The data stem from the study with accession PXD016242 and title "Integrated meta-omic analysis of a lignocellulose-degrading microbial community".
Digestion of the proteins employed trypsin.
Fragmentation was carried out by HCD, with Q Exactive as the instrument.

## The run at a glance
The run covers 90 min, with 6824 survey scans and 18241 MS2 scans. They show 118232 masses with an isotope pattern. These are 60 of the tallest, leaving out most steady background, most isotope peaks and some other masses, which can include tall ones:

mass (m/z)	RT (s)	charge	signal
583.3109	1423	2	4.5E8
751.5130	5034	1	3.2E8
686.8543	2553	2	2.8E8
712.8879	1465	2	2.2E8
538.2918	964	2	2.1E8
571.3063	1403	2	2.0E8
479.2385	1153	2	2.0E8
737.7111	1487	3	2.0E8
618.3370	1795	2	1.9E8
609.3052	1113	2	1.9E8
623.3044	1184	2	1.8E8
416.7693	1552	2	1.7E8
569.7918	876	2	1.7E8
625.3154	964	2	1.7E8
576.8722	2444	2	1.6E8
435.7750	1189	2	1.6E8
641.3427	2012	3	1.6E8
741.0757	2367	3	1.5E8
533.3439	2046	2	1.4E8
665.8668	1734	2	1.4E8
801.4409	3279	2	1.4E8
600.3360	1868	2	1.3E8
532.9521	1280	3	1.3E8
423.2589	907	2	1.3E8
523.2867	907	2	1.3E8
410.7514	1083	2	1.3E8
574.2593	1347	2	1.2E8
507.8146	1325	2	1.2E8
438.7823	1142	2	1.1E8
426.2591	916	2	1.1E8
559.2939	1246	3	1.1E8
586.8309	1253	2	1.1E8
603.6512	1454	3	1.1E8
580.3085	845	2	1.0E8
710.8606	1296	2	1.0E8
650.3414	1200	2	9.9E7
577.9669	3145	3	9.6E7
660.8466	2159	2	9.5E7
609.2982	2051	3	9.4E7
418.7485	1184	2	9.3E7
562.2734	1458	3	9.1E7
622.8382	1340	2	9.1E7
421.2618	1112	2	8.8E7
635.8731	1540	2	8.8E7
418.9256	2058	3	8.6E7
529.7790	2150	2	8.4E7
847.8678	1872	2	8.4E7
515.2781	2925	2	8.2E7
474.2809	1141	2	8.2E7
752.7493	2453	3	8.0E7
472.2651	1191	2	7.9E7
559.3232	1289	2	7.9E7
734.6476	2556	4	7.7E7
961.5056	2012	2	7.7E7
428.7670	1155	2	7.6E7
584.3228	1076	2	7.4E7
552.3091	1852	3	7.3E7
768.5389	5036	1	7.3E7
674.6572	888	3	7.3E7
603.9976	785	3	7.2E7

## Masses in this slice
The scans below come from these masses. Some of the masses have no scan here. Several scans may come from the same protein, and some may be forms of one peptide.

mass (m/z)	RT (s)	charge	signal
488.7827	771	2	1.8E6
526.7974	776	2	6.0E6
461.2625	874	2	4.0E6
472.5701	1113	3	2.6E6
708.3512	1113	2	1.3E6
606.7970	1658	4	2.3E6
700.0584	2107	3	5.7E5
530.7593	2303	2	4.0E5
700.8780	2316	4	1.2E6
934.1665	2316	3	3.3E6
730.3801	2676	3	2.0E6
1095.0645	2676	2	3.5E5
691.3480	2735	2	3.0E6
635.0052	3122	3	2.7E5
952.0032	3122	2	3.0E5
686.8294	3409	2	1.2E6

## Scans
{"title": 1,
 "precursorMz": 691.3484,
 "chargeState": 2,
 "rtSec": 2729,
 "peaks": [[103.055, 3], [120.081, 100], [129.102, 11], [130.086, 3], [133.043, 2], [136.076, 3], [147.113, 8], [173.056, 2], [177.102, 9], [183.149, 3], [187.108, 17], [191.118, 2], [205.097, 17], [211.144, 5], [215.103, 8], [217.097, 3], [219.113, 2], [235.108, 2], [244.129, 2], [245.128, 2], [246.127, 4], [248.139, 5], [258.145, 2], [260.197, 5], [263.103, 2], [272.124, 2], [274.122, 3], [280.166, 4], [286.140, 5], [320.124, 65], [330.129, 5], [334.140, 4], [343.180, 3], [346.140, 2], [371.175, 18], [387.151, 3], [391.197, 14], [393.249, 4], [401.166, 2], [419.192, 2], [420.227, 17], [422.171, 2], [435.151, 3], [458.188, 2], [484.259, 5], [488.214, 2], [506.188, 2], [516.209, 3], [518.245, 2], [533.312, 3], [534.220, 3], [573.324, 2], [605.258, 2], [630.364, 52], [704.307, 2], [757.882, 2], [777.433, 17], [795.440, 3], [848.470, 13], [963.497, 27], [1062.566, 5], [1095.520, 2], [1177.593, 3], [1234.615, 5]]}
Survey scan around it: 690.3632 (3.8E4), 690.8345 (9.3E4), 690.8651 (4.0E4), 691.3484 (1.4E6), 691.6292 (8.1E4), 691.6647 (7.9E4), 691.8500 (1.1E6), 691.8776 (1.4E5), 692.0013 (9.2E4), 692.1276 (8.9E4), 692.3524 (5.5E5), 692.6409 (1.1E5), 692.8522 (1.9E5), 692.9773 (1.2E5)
Assignment: FGDVDAFPLC(cam)IK
Chance of being right: 99%
Alternative assignments: none close
Fragment annotation:
- 120.081: imm. F
- 320.124: b3
- 630.364: y5
- 963.497: y8
- 371.175: PLC(cam) internal
- 777.433: y6
- 187.108: DV-CO internal
- 205.097: b2
- 420.227: y3
- 391.197: a4
- 848.470: y7
- 129.102: y1-H2O
- 177.102: a2
- 215.103: DV internal
- 147.113: y1
- 484.259: PLC(cam)I internal
- 1062.566: y9
- 286.140: VDA internal
- 211.144: PL internal
- 1234.615: y11
- 260.197: y2
- 330.129: DVD internal
- 334.140: DAF internal
- 246.127: LC(cam)-CO internal
- 1177.593: y10
- 274.122: LC(cam) internal
- 130.086: y1-NH3
- 533.312: y4
- 183.149: PL-CO internal
- 534.220: b5
- 516.209: b5-H2O
- 387.151: GDVD internal
- 133.043: imm. C(cam)
- 272.124: GDV internal
- 518.245: FPLC(cam) internal
- 605.258: b6
- 219.113: AF internal
- 191.118: AF-CO internal
- 173.056: GD internal
- 419.192: b4
- 245.128: FP internal
- 401.166: DVDA internal

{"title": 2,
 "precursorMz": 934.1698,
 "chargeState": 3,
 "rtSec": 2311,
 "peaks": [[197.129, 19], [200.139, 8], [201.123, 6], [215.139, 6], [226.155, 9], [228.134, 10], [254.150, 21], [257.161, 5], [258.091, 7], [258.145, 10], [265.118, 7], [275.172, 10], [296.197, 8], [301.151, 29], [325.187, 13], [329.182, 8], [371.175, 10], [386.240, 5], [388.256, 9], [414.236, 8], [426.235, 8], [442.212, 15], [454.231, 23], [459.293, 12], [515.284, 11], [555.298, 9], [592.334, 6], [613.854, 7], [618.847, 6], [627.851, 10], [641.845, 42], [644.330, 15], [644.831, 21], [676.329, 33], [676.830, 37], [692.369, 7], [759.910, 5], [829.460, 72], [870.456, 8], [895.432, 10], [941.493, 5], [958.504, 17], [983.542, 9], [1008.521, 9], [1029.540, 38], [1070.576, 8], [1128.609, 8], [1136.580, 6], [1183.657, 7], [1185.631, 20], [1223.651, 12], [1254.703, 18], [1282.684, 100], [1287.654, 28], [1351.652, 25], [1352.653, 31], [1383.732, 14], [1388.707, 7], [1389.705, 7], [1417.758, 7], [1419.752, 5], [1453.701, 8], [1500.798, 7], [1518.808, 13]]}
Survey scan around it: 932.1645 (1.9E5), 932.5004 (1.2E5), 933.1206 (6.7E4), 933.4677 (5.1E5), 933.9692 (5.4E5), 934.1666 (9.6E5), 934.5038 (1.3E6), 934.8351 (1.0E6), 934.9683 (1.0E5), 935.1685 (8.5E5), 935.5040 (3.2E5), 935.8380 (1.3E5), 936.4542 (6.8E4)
Assignment: VPVSTKEELSLAYTPGVAEPC(cam)LAIQK
Chance of being right: 99%
Alternative assignments: none close
Fragment annotation:
- 1282.684: y12
- 829.460: y7
- 641.845: y12++
- 1029.540: y9
- 454.231: PGVAE internal
- 254.150: PGV internal
- 1185.631: y11
- 197.129: b2
- 1254.703: b12
- 958.504: y8
- 442.212: PC(cam)LA internal
- 1383.732: y13
- 325.187: PGVA internal
- 1518.808: b14
- 459.293: y4
- 371.175: PC(cam)L internal
- 275.172: y2
- 228.134: GVA internal
- 258.145: y2-NH3
- 627.851: b12++
- 388.256: y3
- 983.542: b9
- 555.298: PC(cam)LAI internal
- 296.197: b3
- 1070.576: b10
- 1128.609: y10
- 870.456: b8
- 1417.758: b13
- 265.118: YT internal
- 1500.798: b14-H2O
- 1183.657: b11
- 692.369: y13++
- 258.091: PC(cam) internal
- 201.123: LS internal
- 592.334: b11++
- 618.847: b12-H2O++
- 257.161: y2-H2O
- 759.910: b14++

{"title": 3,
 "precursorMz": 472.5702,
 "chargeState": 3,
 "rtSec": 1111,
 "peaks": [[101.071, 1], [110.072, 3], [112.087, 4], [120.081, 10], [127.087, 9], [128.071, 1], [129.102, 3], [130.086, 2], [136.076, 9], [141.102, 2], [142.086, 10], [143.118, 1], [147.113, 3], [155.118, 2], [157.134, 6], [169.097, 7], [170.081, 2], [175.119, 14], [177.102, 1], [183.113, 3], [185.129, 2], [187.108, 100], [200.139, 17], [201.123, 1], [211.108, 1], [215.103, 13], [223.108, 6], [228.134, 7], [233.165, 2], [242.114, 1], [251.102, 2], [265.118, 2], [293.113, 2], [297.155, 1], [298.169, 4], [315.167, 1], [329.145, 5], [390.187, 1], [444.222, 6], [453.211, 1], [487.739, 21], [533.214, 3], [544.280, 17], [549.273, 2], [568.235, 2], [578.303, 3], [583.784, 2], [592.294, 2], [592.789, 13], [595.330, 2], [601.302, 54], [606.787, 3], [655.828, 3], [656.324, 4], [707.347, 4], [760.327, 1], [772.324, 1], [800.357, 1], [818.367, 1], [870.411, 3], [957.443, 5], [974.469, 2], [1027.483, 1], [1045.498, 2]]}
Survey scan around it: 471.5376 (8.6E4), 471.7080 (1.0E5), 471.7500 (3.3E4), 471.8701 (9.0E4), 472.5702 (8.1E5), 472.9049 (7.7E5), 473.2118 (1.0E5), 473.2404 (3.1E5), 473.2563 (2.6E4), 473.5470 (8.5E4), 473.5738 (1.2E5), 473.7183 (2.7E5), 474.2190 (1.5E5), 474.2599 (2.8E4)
Assignment: DVNLSYEYTRR
Chance of being right: 99%
Alternative assignments: none close
Fragment annotation:
- 187.108: a2
- 601.302: y9++
- 487.739: y7++
- 200.139: NL-CO internal
- 544.280: y8++
- 175.119: y1
- 592.789: y9-NH3++
- 215.103: b2
- 136.076: imm. Y
- 228.134: NL internal
- 444.222: y6++
- 223.108: SY-CO internal
- 957.443: y7-NH3
- 329.145: b3
- 707.347: y5-NH3
- 112.087: imm. R-NH3
- 298.169: y4++
- 578.303: y4-NH3
- 183.113: LS-H2O internal
- 870.411: y6-NH3
- 592.294: y9-H2O++
- 974.469: y7
- 251.102: SY internal
- 595.330: y4
- 293.113: YE internal
- 265.118: YT internal
- 201.123: LS internal
- 297.155: NLS-H2O internal
- 315.167: NLS internal

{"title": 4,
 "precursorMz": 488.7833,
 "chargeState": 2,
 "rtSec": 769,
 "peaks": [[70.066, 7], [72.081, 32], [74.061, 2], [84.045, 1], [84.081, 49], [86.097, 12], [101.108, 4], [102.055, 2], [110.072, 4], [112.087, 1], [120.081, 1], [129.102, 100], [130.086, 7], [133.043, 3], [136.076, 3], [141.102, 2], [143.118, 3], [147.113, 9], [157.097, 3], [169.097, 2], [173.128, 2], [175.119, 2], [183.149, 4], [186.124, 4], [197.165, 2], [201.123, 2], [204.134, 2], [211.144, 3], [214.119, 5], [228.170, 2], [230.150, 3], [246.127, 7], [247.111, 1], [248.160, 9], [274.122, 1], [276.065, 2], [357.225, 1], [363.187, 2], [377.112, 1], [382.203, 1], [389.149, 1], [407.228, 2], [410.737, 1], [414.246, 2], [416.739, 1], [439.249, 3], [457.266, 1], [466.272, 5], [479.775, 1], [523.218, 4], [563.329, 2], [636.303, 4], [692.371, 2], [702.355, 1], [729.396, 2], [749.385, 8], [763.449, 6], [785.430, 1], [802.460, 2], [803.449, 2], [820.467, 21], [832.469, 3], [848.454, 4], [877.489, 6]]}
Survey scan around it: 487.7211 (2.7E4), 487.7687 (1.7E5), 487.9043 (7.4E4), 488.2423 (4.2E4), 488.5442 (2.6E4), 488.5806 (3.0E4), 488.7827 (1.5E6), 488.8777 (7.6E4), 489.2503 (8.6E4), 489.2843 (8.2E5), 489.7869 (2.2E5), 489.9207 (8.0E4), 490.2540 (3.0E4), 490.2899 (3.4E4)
Assignment: KVILC(cam)DTK
Chance of being right: 90%
Alternative assignments: none close
Fragment annotation:
- 129.102: y1-H2O
- 84.081: imm. K-NH3
- 72.081: imm. V
- 86.097: imm. L/I
- 248.160: y2
- 147.113: y1
- 749.385: y6
- 130.086: y1-NH3
- 848.454: y7
- 101.108: a1
- 523.218: y4
- 636.303: y5
- 133.043: imm. C(cam)
- 211.144: b2-NH3
- 230.150: y2-H2O
- 74.061: imm. T
- 228.170: b2
- 729.396: b6
- 363.187: y3
- 389.149: LC(cam)D internal
- 479.775: precursor-H2O++
- 377.112: C(cam)DT internal

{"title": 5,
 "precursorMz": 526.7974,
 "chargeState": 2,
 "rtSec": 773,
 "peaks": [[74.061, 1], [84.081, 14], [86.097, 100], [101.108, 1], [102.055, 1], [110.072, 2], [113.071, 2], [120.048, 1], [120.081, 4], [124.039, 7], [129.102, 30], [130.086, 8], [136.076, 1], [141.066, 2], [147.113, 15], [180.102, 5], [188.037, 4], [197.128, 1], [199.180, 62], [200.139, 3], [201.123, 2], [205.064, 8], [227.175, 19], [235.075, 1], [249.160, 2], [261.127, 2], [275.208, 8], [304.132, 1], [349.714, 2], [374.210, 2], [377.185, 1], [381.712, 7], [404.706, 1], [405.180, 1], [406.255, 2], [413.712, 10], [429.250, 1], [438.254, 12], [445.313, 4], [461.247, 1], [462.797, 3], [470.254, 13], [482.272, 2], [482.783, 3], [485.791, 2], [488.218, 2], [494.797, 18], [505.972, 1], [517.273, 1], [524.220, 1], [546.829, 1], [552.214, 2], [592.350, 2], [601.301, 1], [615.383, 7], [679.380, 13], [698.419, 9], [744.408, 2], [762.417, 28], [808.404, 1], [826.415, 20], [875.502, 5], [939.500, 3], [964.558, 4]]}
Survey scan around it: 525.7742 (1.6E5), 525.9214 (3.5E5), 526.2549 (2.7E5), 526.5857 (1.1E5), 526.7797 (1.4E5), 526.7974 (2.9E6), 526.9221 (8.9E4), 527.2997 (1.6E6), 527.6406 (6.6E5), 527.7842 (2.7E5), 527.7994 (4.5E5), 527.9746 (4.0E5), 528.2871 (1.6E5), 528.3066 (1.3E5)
Assignment: LLM(ox)SM(ox)GLKK
Chance of being right: 99%
Alternative assignments: none close
Fragment annotation:
- 86.097: imm. L/I
- 199.180: a2
- 129.102: y1-H2O
- 762.417: y7-CH4SO
- 826.415: y7
- 227.175: b2
- 494.797: precursor-CH4SO++
- 147.113: y1
- 84.081: imm. K-NH3
- 679.380: y6
- 470.254: y8++
- 438.254: y8-CH4SO++
- 413.712: y7++
- 130.086: y1-NH3
- 275.208: y2
- 205.064: M(ox)G internal
- 615.383: y6-CH4SO
- 381.712: y7-CH4SO++
- 875.502: y8-CH4SO
- 445.313: y4
- 939.500: y8
- 374.210: b3
- 261.127: LM(ox) internal
- 592.350: y5
- 461.247: b4
- 808.404: y7-H2O
- 404.706: y7-H2O++
- 235.075: M(ox)S internal
- 405.180: SM(ox)GL internal
- 601.301: b6-CH4SO
- 101.108: imm. K

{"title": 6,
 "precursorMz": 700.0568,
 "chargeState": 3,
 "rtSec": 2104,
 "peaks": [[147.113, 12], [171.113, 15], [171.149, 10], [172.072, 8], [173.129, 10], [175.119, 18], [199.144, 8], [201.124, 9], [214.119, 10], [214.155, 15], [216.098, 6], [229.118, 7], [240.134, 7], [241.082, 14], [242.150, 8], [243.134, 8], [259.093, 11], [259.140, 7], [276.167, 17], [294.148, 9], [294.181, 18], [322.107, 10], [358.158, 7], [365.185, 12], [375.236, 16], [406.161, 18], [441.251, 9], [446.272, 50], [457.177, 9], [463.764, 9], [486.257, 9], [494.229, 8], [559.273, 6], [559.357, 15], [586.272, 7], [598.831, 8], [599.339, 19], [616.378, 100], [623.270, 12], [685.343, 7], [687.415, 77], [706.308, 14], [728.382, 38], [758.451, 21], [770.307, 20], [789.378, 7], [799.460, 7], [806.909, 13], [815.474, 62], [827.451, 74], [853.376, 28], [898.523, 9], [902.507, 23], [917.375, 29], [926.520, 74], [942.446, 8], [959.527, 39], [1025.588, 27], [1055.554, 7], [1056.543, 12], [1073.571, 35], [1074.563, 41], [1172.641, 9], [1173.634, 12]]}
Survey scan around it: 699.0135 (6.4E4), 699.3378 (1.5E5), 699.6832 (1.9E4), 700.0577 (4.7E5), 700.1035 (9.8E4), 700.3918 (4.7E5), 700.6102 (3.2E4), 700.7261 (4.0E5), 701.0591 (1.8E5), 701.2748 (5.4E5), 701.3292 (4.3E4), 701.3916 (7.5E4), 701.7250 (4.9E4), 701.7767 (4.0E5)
Assignment: KIEDIEVVVNGSGAAGIAVTR
Chance of being right: 99%
Alternative assignments: none close
Fragment annotation:
- 616.378: y6
- 687.415: y7
- 827.451: b7
- 926.520: b8
- 815.474: y9
- 446.272: y4
- 959.527: y11
- 728.382: b6
- 1073.571: y12
- 1025.588: b9
- 902.507: y10
- 758.451: y8
- 599.339: b5
- 175.119: y1
- 276.167: y2
- 375.236: y3
- 171.113: GI internal
- 559.357: y5
- 1056.543: y12-NH3
- 173.129: VT-CO internal
- 214.119: VN internal
- 171.149: VV-CO internal
- 201.124: VT internal
- 898.523: a8
- 463.764: b8++
- 486.257: b4
- 1172.641: y13
- 598.831: b11++
- 243.134: IE internal
- 242.150: AGI internal
- 199.144: VV internal
- 172.072: NG internal
- 358.158: IED internal
- 259.140: y2-NH3
- 1055.554: y12-H2O
- 229.118: DI internal
- 799.460: a7
- 216.098: SGA internal

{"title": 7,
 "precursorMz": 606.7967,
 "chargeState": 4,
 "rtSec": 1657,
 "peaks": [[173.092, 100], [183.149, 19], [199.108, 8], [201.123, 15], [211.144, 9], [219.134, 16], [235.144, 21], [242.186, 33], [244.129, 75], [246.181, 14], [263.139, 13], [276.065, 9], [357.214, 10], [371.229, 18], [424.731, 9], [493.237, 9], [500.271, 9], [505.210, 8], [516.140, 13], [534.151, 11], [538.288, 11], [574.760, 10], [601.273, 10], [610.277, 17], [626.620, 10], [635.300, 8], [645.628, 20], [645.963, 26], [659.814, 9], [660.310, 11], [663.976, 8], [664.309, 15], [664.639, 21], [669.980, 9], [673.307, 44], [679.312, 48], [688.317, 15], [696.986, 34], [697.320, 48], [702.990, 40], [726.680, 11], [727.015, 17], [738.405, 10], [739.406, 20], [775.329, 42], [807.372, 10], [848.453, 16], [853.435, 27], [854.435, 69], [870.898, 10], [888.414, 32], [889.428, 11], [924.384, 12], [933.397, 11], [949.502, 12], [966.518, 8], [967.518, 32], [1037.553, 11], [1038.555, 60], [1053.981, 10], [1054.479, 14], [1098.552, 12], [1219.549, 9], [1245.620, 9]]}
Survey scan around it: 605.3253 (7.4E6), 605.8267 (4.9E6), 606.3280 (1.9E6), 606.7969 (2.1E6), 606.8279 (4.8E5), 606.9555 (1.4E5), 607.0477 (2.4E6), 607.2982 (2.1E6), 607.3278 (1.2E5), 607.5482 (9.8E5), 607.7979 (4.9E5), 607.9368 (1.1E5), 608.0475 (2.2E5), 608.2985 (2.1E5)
Assignment: LKEEC(cam)DIPIFHDDQHGTAVVT
Chance of being right: 99%
Alternative assignments: none close
Fragment annotation:
- 679.312: b17+++
- 775.329: b6
- 702.990: b18+++
- 242.186: b2
- 888.414: b7
- 645.963: b16+++ isotope
- 645.628: b16+++
- 371.229: b3
- 219.134: y2
- 201.123: y2-H2O
- 1054.479: b18++ isotope
- 1098.552: b9
- 534.151: EEC(cam)D internal
- 626.620: b15+++
- 870.898: b14++
- 1053.981: b18++
- 500.271: b4
- 1245.620: b10
- 493.237: b8++

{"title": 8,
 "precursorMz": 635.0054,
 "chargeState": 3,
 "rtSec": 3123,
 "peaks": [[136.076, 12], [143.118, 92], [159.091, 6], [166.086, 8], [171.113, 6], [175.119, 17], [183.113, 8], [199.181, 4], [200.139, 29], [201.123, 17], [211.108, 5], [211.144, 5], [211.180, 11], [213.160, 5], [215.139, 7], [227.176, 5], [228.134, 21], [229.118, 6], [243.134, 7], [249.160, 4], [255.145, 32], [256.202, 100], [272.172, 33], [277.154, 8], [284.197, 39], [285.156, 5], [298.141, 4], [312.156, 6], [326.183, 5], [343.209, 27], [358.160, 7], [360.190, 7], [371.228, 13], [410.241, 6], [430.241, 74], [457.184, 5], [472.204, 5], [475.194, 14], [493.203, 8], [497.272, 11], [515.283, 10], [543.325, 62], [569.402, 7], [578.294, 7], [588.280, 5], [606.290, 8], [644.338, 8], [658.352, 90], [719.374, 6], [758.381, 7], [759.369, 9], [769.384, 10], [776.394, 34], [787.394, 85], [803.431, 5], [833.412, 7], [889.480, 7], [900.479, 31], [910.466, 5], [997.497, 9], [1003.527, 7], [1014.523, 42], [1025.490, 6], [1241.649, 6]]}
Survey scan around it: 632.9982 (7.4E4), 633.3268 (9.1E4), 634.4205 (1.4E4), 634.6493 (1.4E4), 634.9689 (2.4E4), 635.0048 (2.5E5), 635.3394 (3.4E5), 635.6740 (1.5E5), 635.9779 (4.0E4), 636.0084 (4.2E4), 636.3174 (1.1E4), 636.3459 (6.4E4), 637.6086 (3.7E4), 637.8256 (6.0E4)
Assignment: (cam)-LISGSFGGINLEDISAPR
Chance of being right: 65%
Alternative assignments: (cam)-LLSGSFGGINLEDISAPR, probability 15%
The I/L forms fit the peaks equally well.
Fragment annotation for the first candidate:
- 256.202: a2
- 143.118: a1
- 658.352: y6
- 787.394: y7
- 430.241: y4
- 543.325: y5
- 1014.523: y9
- 284.197: b2
- 776.394: b8
- 272.172: y2
- 255.145: y2-NH3
- 900.479: y8
- 200.139: IN-CO internal
- 343.209: y3
- 228.134: IN internal
- 175.119: y1
- 201.123: IS internal
- 371.228: b3
- 497.272: b5-H2O
- 769.384: y7-H2O
- 515.283: b5
- 997.497: y9-NH3
- 183.113: IS-H2O internal
- 644.338: b6-H2O
- 889.480: b9
- 243.134: LE internal
- 358.160: LED internal
- 215.139: LE-CO internal
- 1003.527: b10
- 758.381: b8-H2O
- 171.113: b1
- 410.241: b4-H2O
- 1241.649: y12
- 719.374: b7
- 229.118: DI internal
- 326.183: y3-NH3
- 285.156: GIN internal
- 472.204: NLED internal

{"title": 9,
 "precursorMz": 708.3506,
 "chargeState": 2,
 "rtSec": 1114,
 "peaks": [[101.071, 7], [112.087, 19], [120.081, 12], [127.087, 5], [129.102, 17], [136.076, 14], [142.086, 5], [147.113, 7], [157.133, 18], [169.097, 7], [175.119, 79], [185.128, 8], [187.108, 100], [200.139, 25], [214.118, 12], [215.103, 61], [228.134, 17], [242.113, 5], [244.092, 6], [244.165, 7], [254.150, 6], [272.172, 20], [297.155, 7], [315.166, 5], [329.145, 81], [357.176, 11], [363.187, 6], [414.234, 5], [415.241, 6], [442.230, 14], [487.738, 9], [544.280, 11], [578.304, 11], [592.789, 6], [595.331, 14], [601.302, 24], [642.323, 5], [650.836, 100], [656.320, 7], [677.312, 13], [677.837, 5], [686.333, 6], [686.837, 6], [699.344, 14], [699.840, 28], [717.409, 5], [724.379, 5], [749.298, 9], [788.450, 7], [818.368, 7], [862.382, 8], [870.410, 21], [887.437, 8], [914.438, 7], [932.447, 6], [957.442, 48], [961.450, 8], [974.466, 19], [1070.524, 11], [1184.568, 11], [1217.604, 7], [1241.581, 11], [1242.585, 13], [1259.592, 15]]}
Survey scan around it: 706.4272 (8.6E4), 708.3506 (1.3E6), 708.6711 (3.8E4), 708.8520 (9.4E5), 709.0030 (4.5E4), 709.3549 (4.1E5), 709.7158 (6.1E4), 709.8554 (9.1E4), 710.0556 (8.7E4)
The same neutral mass as scan 3, at another charge and at about the same time. Shared peaks include scan 3's b2, b3, y1, y4, y7, y7++, y8++ and y9++.
Assignment: DVNLSYEYTRR
Chance of being right: 99%
Alternative assignments: none close
Fragment annotation:
- 650.836: y10++
- 187.108: a2
- 329.145: b3
- 175.119: y1
- 215.103: b2
- 957.442: y7-NH3
- 699.840: precursor-NH3++
- 200.139: NL-CO internal
- 601.302: y9++
- 870.410: y6-NH3
- 974.466: y7
- 112.087: imm. R-NH3
- 228.134: NL internal
- 136.076: imm. Y
- 699.344: precursor-H2O++
- 442.230: b4
- 595.331: y4
- 1242.585: b10 isotope
- 214.118: VN internal
- 578.304: y4-NH3
- 1070.524: y8-NH3
- 1241.581: b10
- 544.280: y8++
- 1184.568: y9-NH3
- 487.738: y7++
- 887.437: y6
- 297.155: NLS-H2O internal
- 592.789: y9-NH3++
- 415.241: y3-NH3
- 414.234: a4
- 315.166: NLS internal
- 642.323: y10-NH3++
- 724.379: y5

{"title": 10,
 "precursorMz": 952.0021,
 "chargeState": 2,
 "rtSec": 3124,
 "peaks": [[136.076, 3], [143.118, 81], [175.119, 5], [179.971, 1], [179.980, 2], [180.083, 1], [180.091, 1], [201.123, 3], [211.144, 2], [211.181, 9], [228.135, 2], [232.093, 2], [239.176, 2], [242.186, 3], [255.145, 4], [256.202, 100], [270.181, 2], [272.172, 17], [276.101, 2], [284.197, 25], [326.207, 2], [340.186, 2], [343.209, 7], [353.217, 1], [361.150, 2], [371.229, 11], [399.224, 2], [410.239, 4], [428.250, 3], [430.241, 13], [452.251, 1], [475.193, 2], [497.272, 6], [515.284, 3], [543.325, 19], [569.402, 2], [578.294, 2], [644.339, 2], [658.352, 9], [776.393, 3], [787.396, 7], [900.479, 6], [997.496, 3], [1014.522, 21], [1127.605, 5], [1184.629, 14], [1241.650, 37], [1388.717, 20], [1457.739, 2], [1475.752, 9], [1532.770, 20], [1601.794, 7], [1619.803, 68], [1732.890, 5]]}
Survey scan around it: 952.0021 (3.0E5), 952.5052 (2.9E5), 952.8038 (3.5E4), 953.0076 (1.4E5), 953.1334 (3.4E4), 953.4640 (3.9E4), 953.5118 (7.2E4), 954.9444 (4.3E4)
Assignment: (cam)-LISGSFGGINLEDISAPR
Chance of being right: 55%
Alternative assignments: (cam)-LLSGSFGGINLEDISAPR, probability 15%
The I/L forms fit the peaks equally well.
Fragment annotation for the first candidate:
- 256.202: a2
- 143.118: a1
- 1619.803: y16
- 1241.650: y12
- 284.197: b2
- 1014.522: y9
- 1388.717: y13
- 1532.770: y15
- 543.325: y5
- 272.172: y2
- 1184.629: y11
- 430.241: y4
- 371.229: b3
- 1475.752: y14
- 658.352: y6
- 343.209: y3
- 787.396: y7
- 1601.794: y16-H2O
- 900.479: y8
- 497.272: b5-H2O
- 1732.890: y17
- 1127.605: y10
- 175.119: y1
- 255.145: y2-NH3
- 410.239: b4-H2O
- 515.284: b5
- 776.393: b8
- 201.123: IS internal
- 997.496: y9-NH3
- 428.250: b4
- 232.093: SGS internal
- 644.339: b6-H2O
- 228.135: IN internal
- 1457.739: y14-H2O
- 353.217: b3-H2O

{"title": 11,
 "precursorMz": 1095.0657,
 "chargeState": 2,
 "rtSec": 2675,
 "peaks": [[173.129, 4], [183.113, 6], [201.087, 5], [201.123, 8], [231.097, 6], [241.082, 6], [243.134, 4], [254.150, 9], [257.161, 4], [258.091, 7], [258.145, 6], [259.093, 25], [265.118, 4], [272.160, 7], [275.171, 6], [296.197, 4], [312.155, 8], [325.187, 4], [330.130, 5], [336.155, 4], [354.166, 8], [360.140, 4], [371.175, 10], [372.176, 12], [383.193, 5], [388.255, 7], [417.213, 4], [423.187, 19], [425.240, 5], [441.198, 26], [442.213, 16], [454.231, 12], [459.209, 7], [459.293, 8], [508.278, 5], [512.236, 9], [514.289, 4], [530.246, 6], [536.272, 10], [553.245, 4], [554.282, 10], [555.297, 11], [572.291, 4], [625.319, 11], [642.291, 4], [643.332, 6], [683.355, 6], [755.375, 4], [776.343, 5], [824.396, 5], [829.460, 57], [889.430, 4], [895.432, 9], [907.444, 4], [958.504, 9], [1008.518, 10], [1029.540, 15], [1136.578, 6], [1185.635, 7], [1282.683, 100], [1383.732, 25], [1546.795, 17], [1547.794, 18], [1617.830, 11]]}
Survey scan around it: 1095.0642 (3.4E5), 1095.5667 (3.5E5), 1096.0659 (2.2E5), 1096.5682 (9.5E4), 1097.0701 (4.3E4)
Against scan 2, this peptide measures about 611.37 Da lighter. The peaks in common include that scan's y3, y4, y7, y8, y9, y11, y12 and y13. Moved by the same mass: scan 2's b8 to 259.093 (b2 here), b9 to 372.176 (b3 here), b10 to 459.209 (b4 here), b11 to 572.291 (b5 here), b12 to 643.332 (b6 here).
Assignment: EELSLAYTPGVAEPC(cam)LAIQK
Chance of being right: 99%
Alternative assignments: none close
Fragment annotation:
- 1282.683: y12
- 829.460: y7
- 441.198: b4-H2O
- 1383.732: y13
- 259.093: b2
- 1547.794: y14 isotope
- 1546.795: y14
- 442.213: PC(cam)LA internal
- 1029.540: y9
- 372.176: b3
- 454.231: PGVAE internal
- 1617.830: y15
- 625.319: b6-H2O
- 555.297: PC(cam)LAI internal
- 371.175: PC(cam)L internal
- 554.282: b5-H2O
- 958.504: y8
- 254.150: PGV internal
- 459.293: y4
- 201.123: LS internal
- 354.166: b3-H2O
- 272.160: SLA internal
- 388.255: y3
- 459.209: b4
- 1185.635: y11
- 258.091: PC(cam) internal
- 643.332: b6
- 258.145: y2-NH3
- 683.355: PC(cam)LAIQ internal
- 275.171: y2
- 241.082: b2-H2O
- 183.113: LS-H2O internal
- 231.097: a2
- 201.087: AE internal
- 173.129: LS-CO internal
- 257.161: y2-H2O
- 907.444: b8
- 336.155: AYT internal
- 243.134: EL internal
- 889.430: b8-H2O
- 265.118: YT internal
- 572.291: b5
- 325.187: PGVA internal

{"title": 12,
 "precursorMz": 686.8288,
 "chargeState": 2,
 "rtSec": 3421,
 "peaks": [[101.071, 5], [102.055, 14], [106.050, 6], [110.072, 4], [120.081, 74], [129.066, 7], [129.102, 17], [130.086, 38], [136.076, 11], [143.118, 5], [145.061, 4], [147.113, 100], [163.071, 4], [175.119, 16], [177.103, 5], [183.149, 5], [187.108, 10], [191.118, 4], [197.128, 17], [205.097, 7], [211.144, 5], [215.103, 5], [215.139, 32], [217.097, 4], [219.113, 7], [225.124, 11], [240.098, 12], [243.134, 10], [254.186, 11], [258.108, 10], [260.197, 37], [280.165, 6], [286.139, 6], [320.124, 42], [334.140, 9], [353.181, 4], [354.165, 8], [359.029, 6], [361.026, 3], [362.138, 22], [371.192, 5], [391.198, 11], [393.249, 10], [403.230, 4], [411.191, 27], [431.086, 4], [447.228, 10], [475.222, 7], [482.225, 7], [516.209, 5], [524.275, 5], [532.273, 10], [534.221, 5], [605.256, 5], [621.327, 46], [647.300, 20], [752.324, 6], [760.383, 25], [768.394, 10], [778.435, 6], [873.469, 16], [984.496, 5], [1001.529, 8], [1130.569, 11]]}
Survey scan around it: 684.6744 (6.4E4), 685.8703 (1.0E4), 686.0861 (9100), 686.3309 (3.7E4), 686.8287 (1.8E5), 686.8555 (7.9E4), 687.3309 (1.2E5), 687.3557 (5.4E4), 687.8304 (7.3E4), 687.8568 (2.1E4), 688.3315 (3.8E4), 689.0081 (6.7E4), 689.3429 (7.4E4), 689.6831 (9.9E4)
Compared with scan 1, the neutral mass is about 9.04 Da lighter. Recurring here: that scan's b2, b3, b5, b6, y1 and y2. Shifted by that mass: scan 1's y3 to 411.191, y4 to 524.275, y5 to 621.327, y6 to 768.394.
Assignment: FGDVDAFPLC(triox)IK
Chance of being right: 90%
Alternative assignments: none close
Fragment annotation:
- 147.113: y1
- 120.081: imm. F
- 621.327: y5
- 320.124: b3
- 130.086: y1-NH3
- 260.197: y2
- 411.191: y3
- 362.138: PLC(triox) internal
- 129.102: y1-H2O
- 187.108: DV-CO internal
- 768.394: y6
- 334.140: DAF internal
- 475.222: PLC(triox)I internal
- 205.097: b2
- 219.113: AF internal
- 286.139: VDA internal
- 752.324: b7
- 211.144: PL internal
- 183.149: PL-CO internal
- 534.221: b5
- 215.103: DV internal
- 516.209: b5-H2O
- 524.275: y4
- 177.103: a2
- 605.256: b6
- 191.118: AF-CO internal

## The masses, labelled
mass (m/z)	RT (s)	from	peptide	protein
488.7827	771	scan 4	KVILC(cam)DTK	Malic protein NAD-binding protein (A3DCA3)
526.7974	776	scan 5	LLM(ox)SM(ox)GLKK	Malic protein NAD-binding protein (A3DCA3)
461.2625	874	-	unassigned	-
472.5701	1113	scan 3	DVNLSYEYTRR	Malic protein NAD-binding protein (A3DCA3)
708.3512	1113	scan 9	DVNLSYEYTRR	Malic protein NAD-binding protein (A3DCA3)
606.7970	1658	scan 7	LKEEC(cam)DIPIFHDDQHGTAVVT	Malic protein NAD-binding protein (A3DCA3)
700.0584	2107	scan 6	KIEDIEVVVNGSGAAGIAVTR	Malic protein NAD-binding protein (A3DCA3)
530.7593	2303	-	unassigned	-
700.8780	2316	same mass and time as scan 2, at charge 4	VPVSTKEELSLAYTPGVAEPC(cam)LAIQK	Malic protein NAD-binding protein (A3DCA3)
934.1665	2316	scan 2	VPVSTKEELSLAYTPGVAEPC(cam)LAIQK	Malic protein NAD-binding protein (A3DCA3)
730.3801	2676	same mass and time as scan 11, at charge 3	EELSLAYTPGVAEPC(cam)LAIQK	Malic protein NAD-binding protein (A3DCA3)
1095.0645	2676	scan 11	EELSLAYTPGVAEPC(cam)LAIQK	Malic protein NAD-binding protein (A3DCA3)
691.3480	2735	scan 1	FGDVDAFPLC(cam)IK	Malic protein NAD-binding protein (A3DCA3)
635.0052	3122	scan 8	(cam)-LISGSFGGINLEDISAPR (I or L uncertain)	Malic protein NAD-binding protein (A3DCA3)
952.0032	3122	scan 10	(cam)-LISGSFGGINLEDISAPR (uncertain)	Malic protein NAD-binding protein (A3DCA3), if the peptide is right
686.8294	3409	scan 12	FGDVDAFPLC(triox)IK	Malic protein NAD-binding protein (A3DCA3)

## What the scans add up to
- Scans 1, 2, 3, 4, 5, 6, 7, 8, 9, 11 and 12: 9 peptides of Malic protein NAD-binding protein (Cthe_0344, A3DCA3, Acetivibrio thermocellus). These scans cover residues 24-60, 98-109, 122-139, 147-167 and 181-217 of its 390 residues. Scan 10 may belong here too.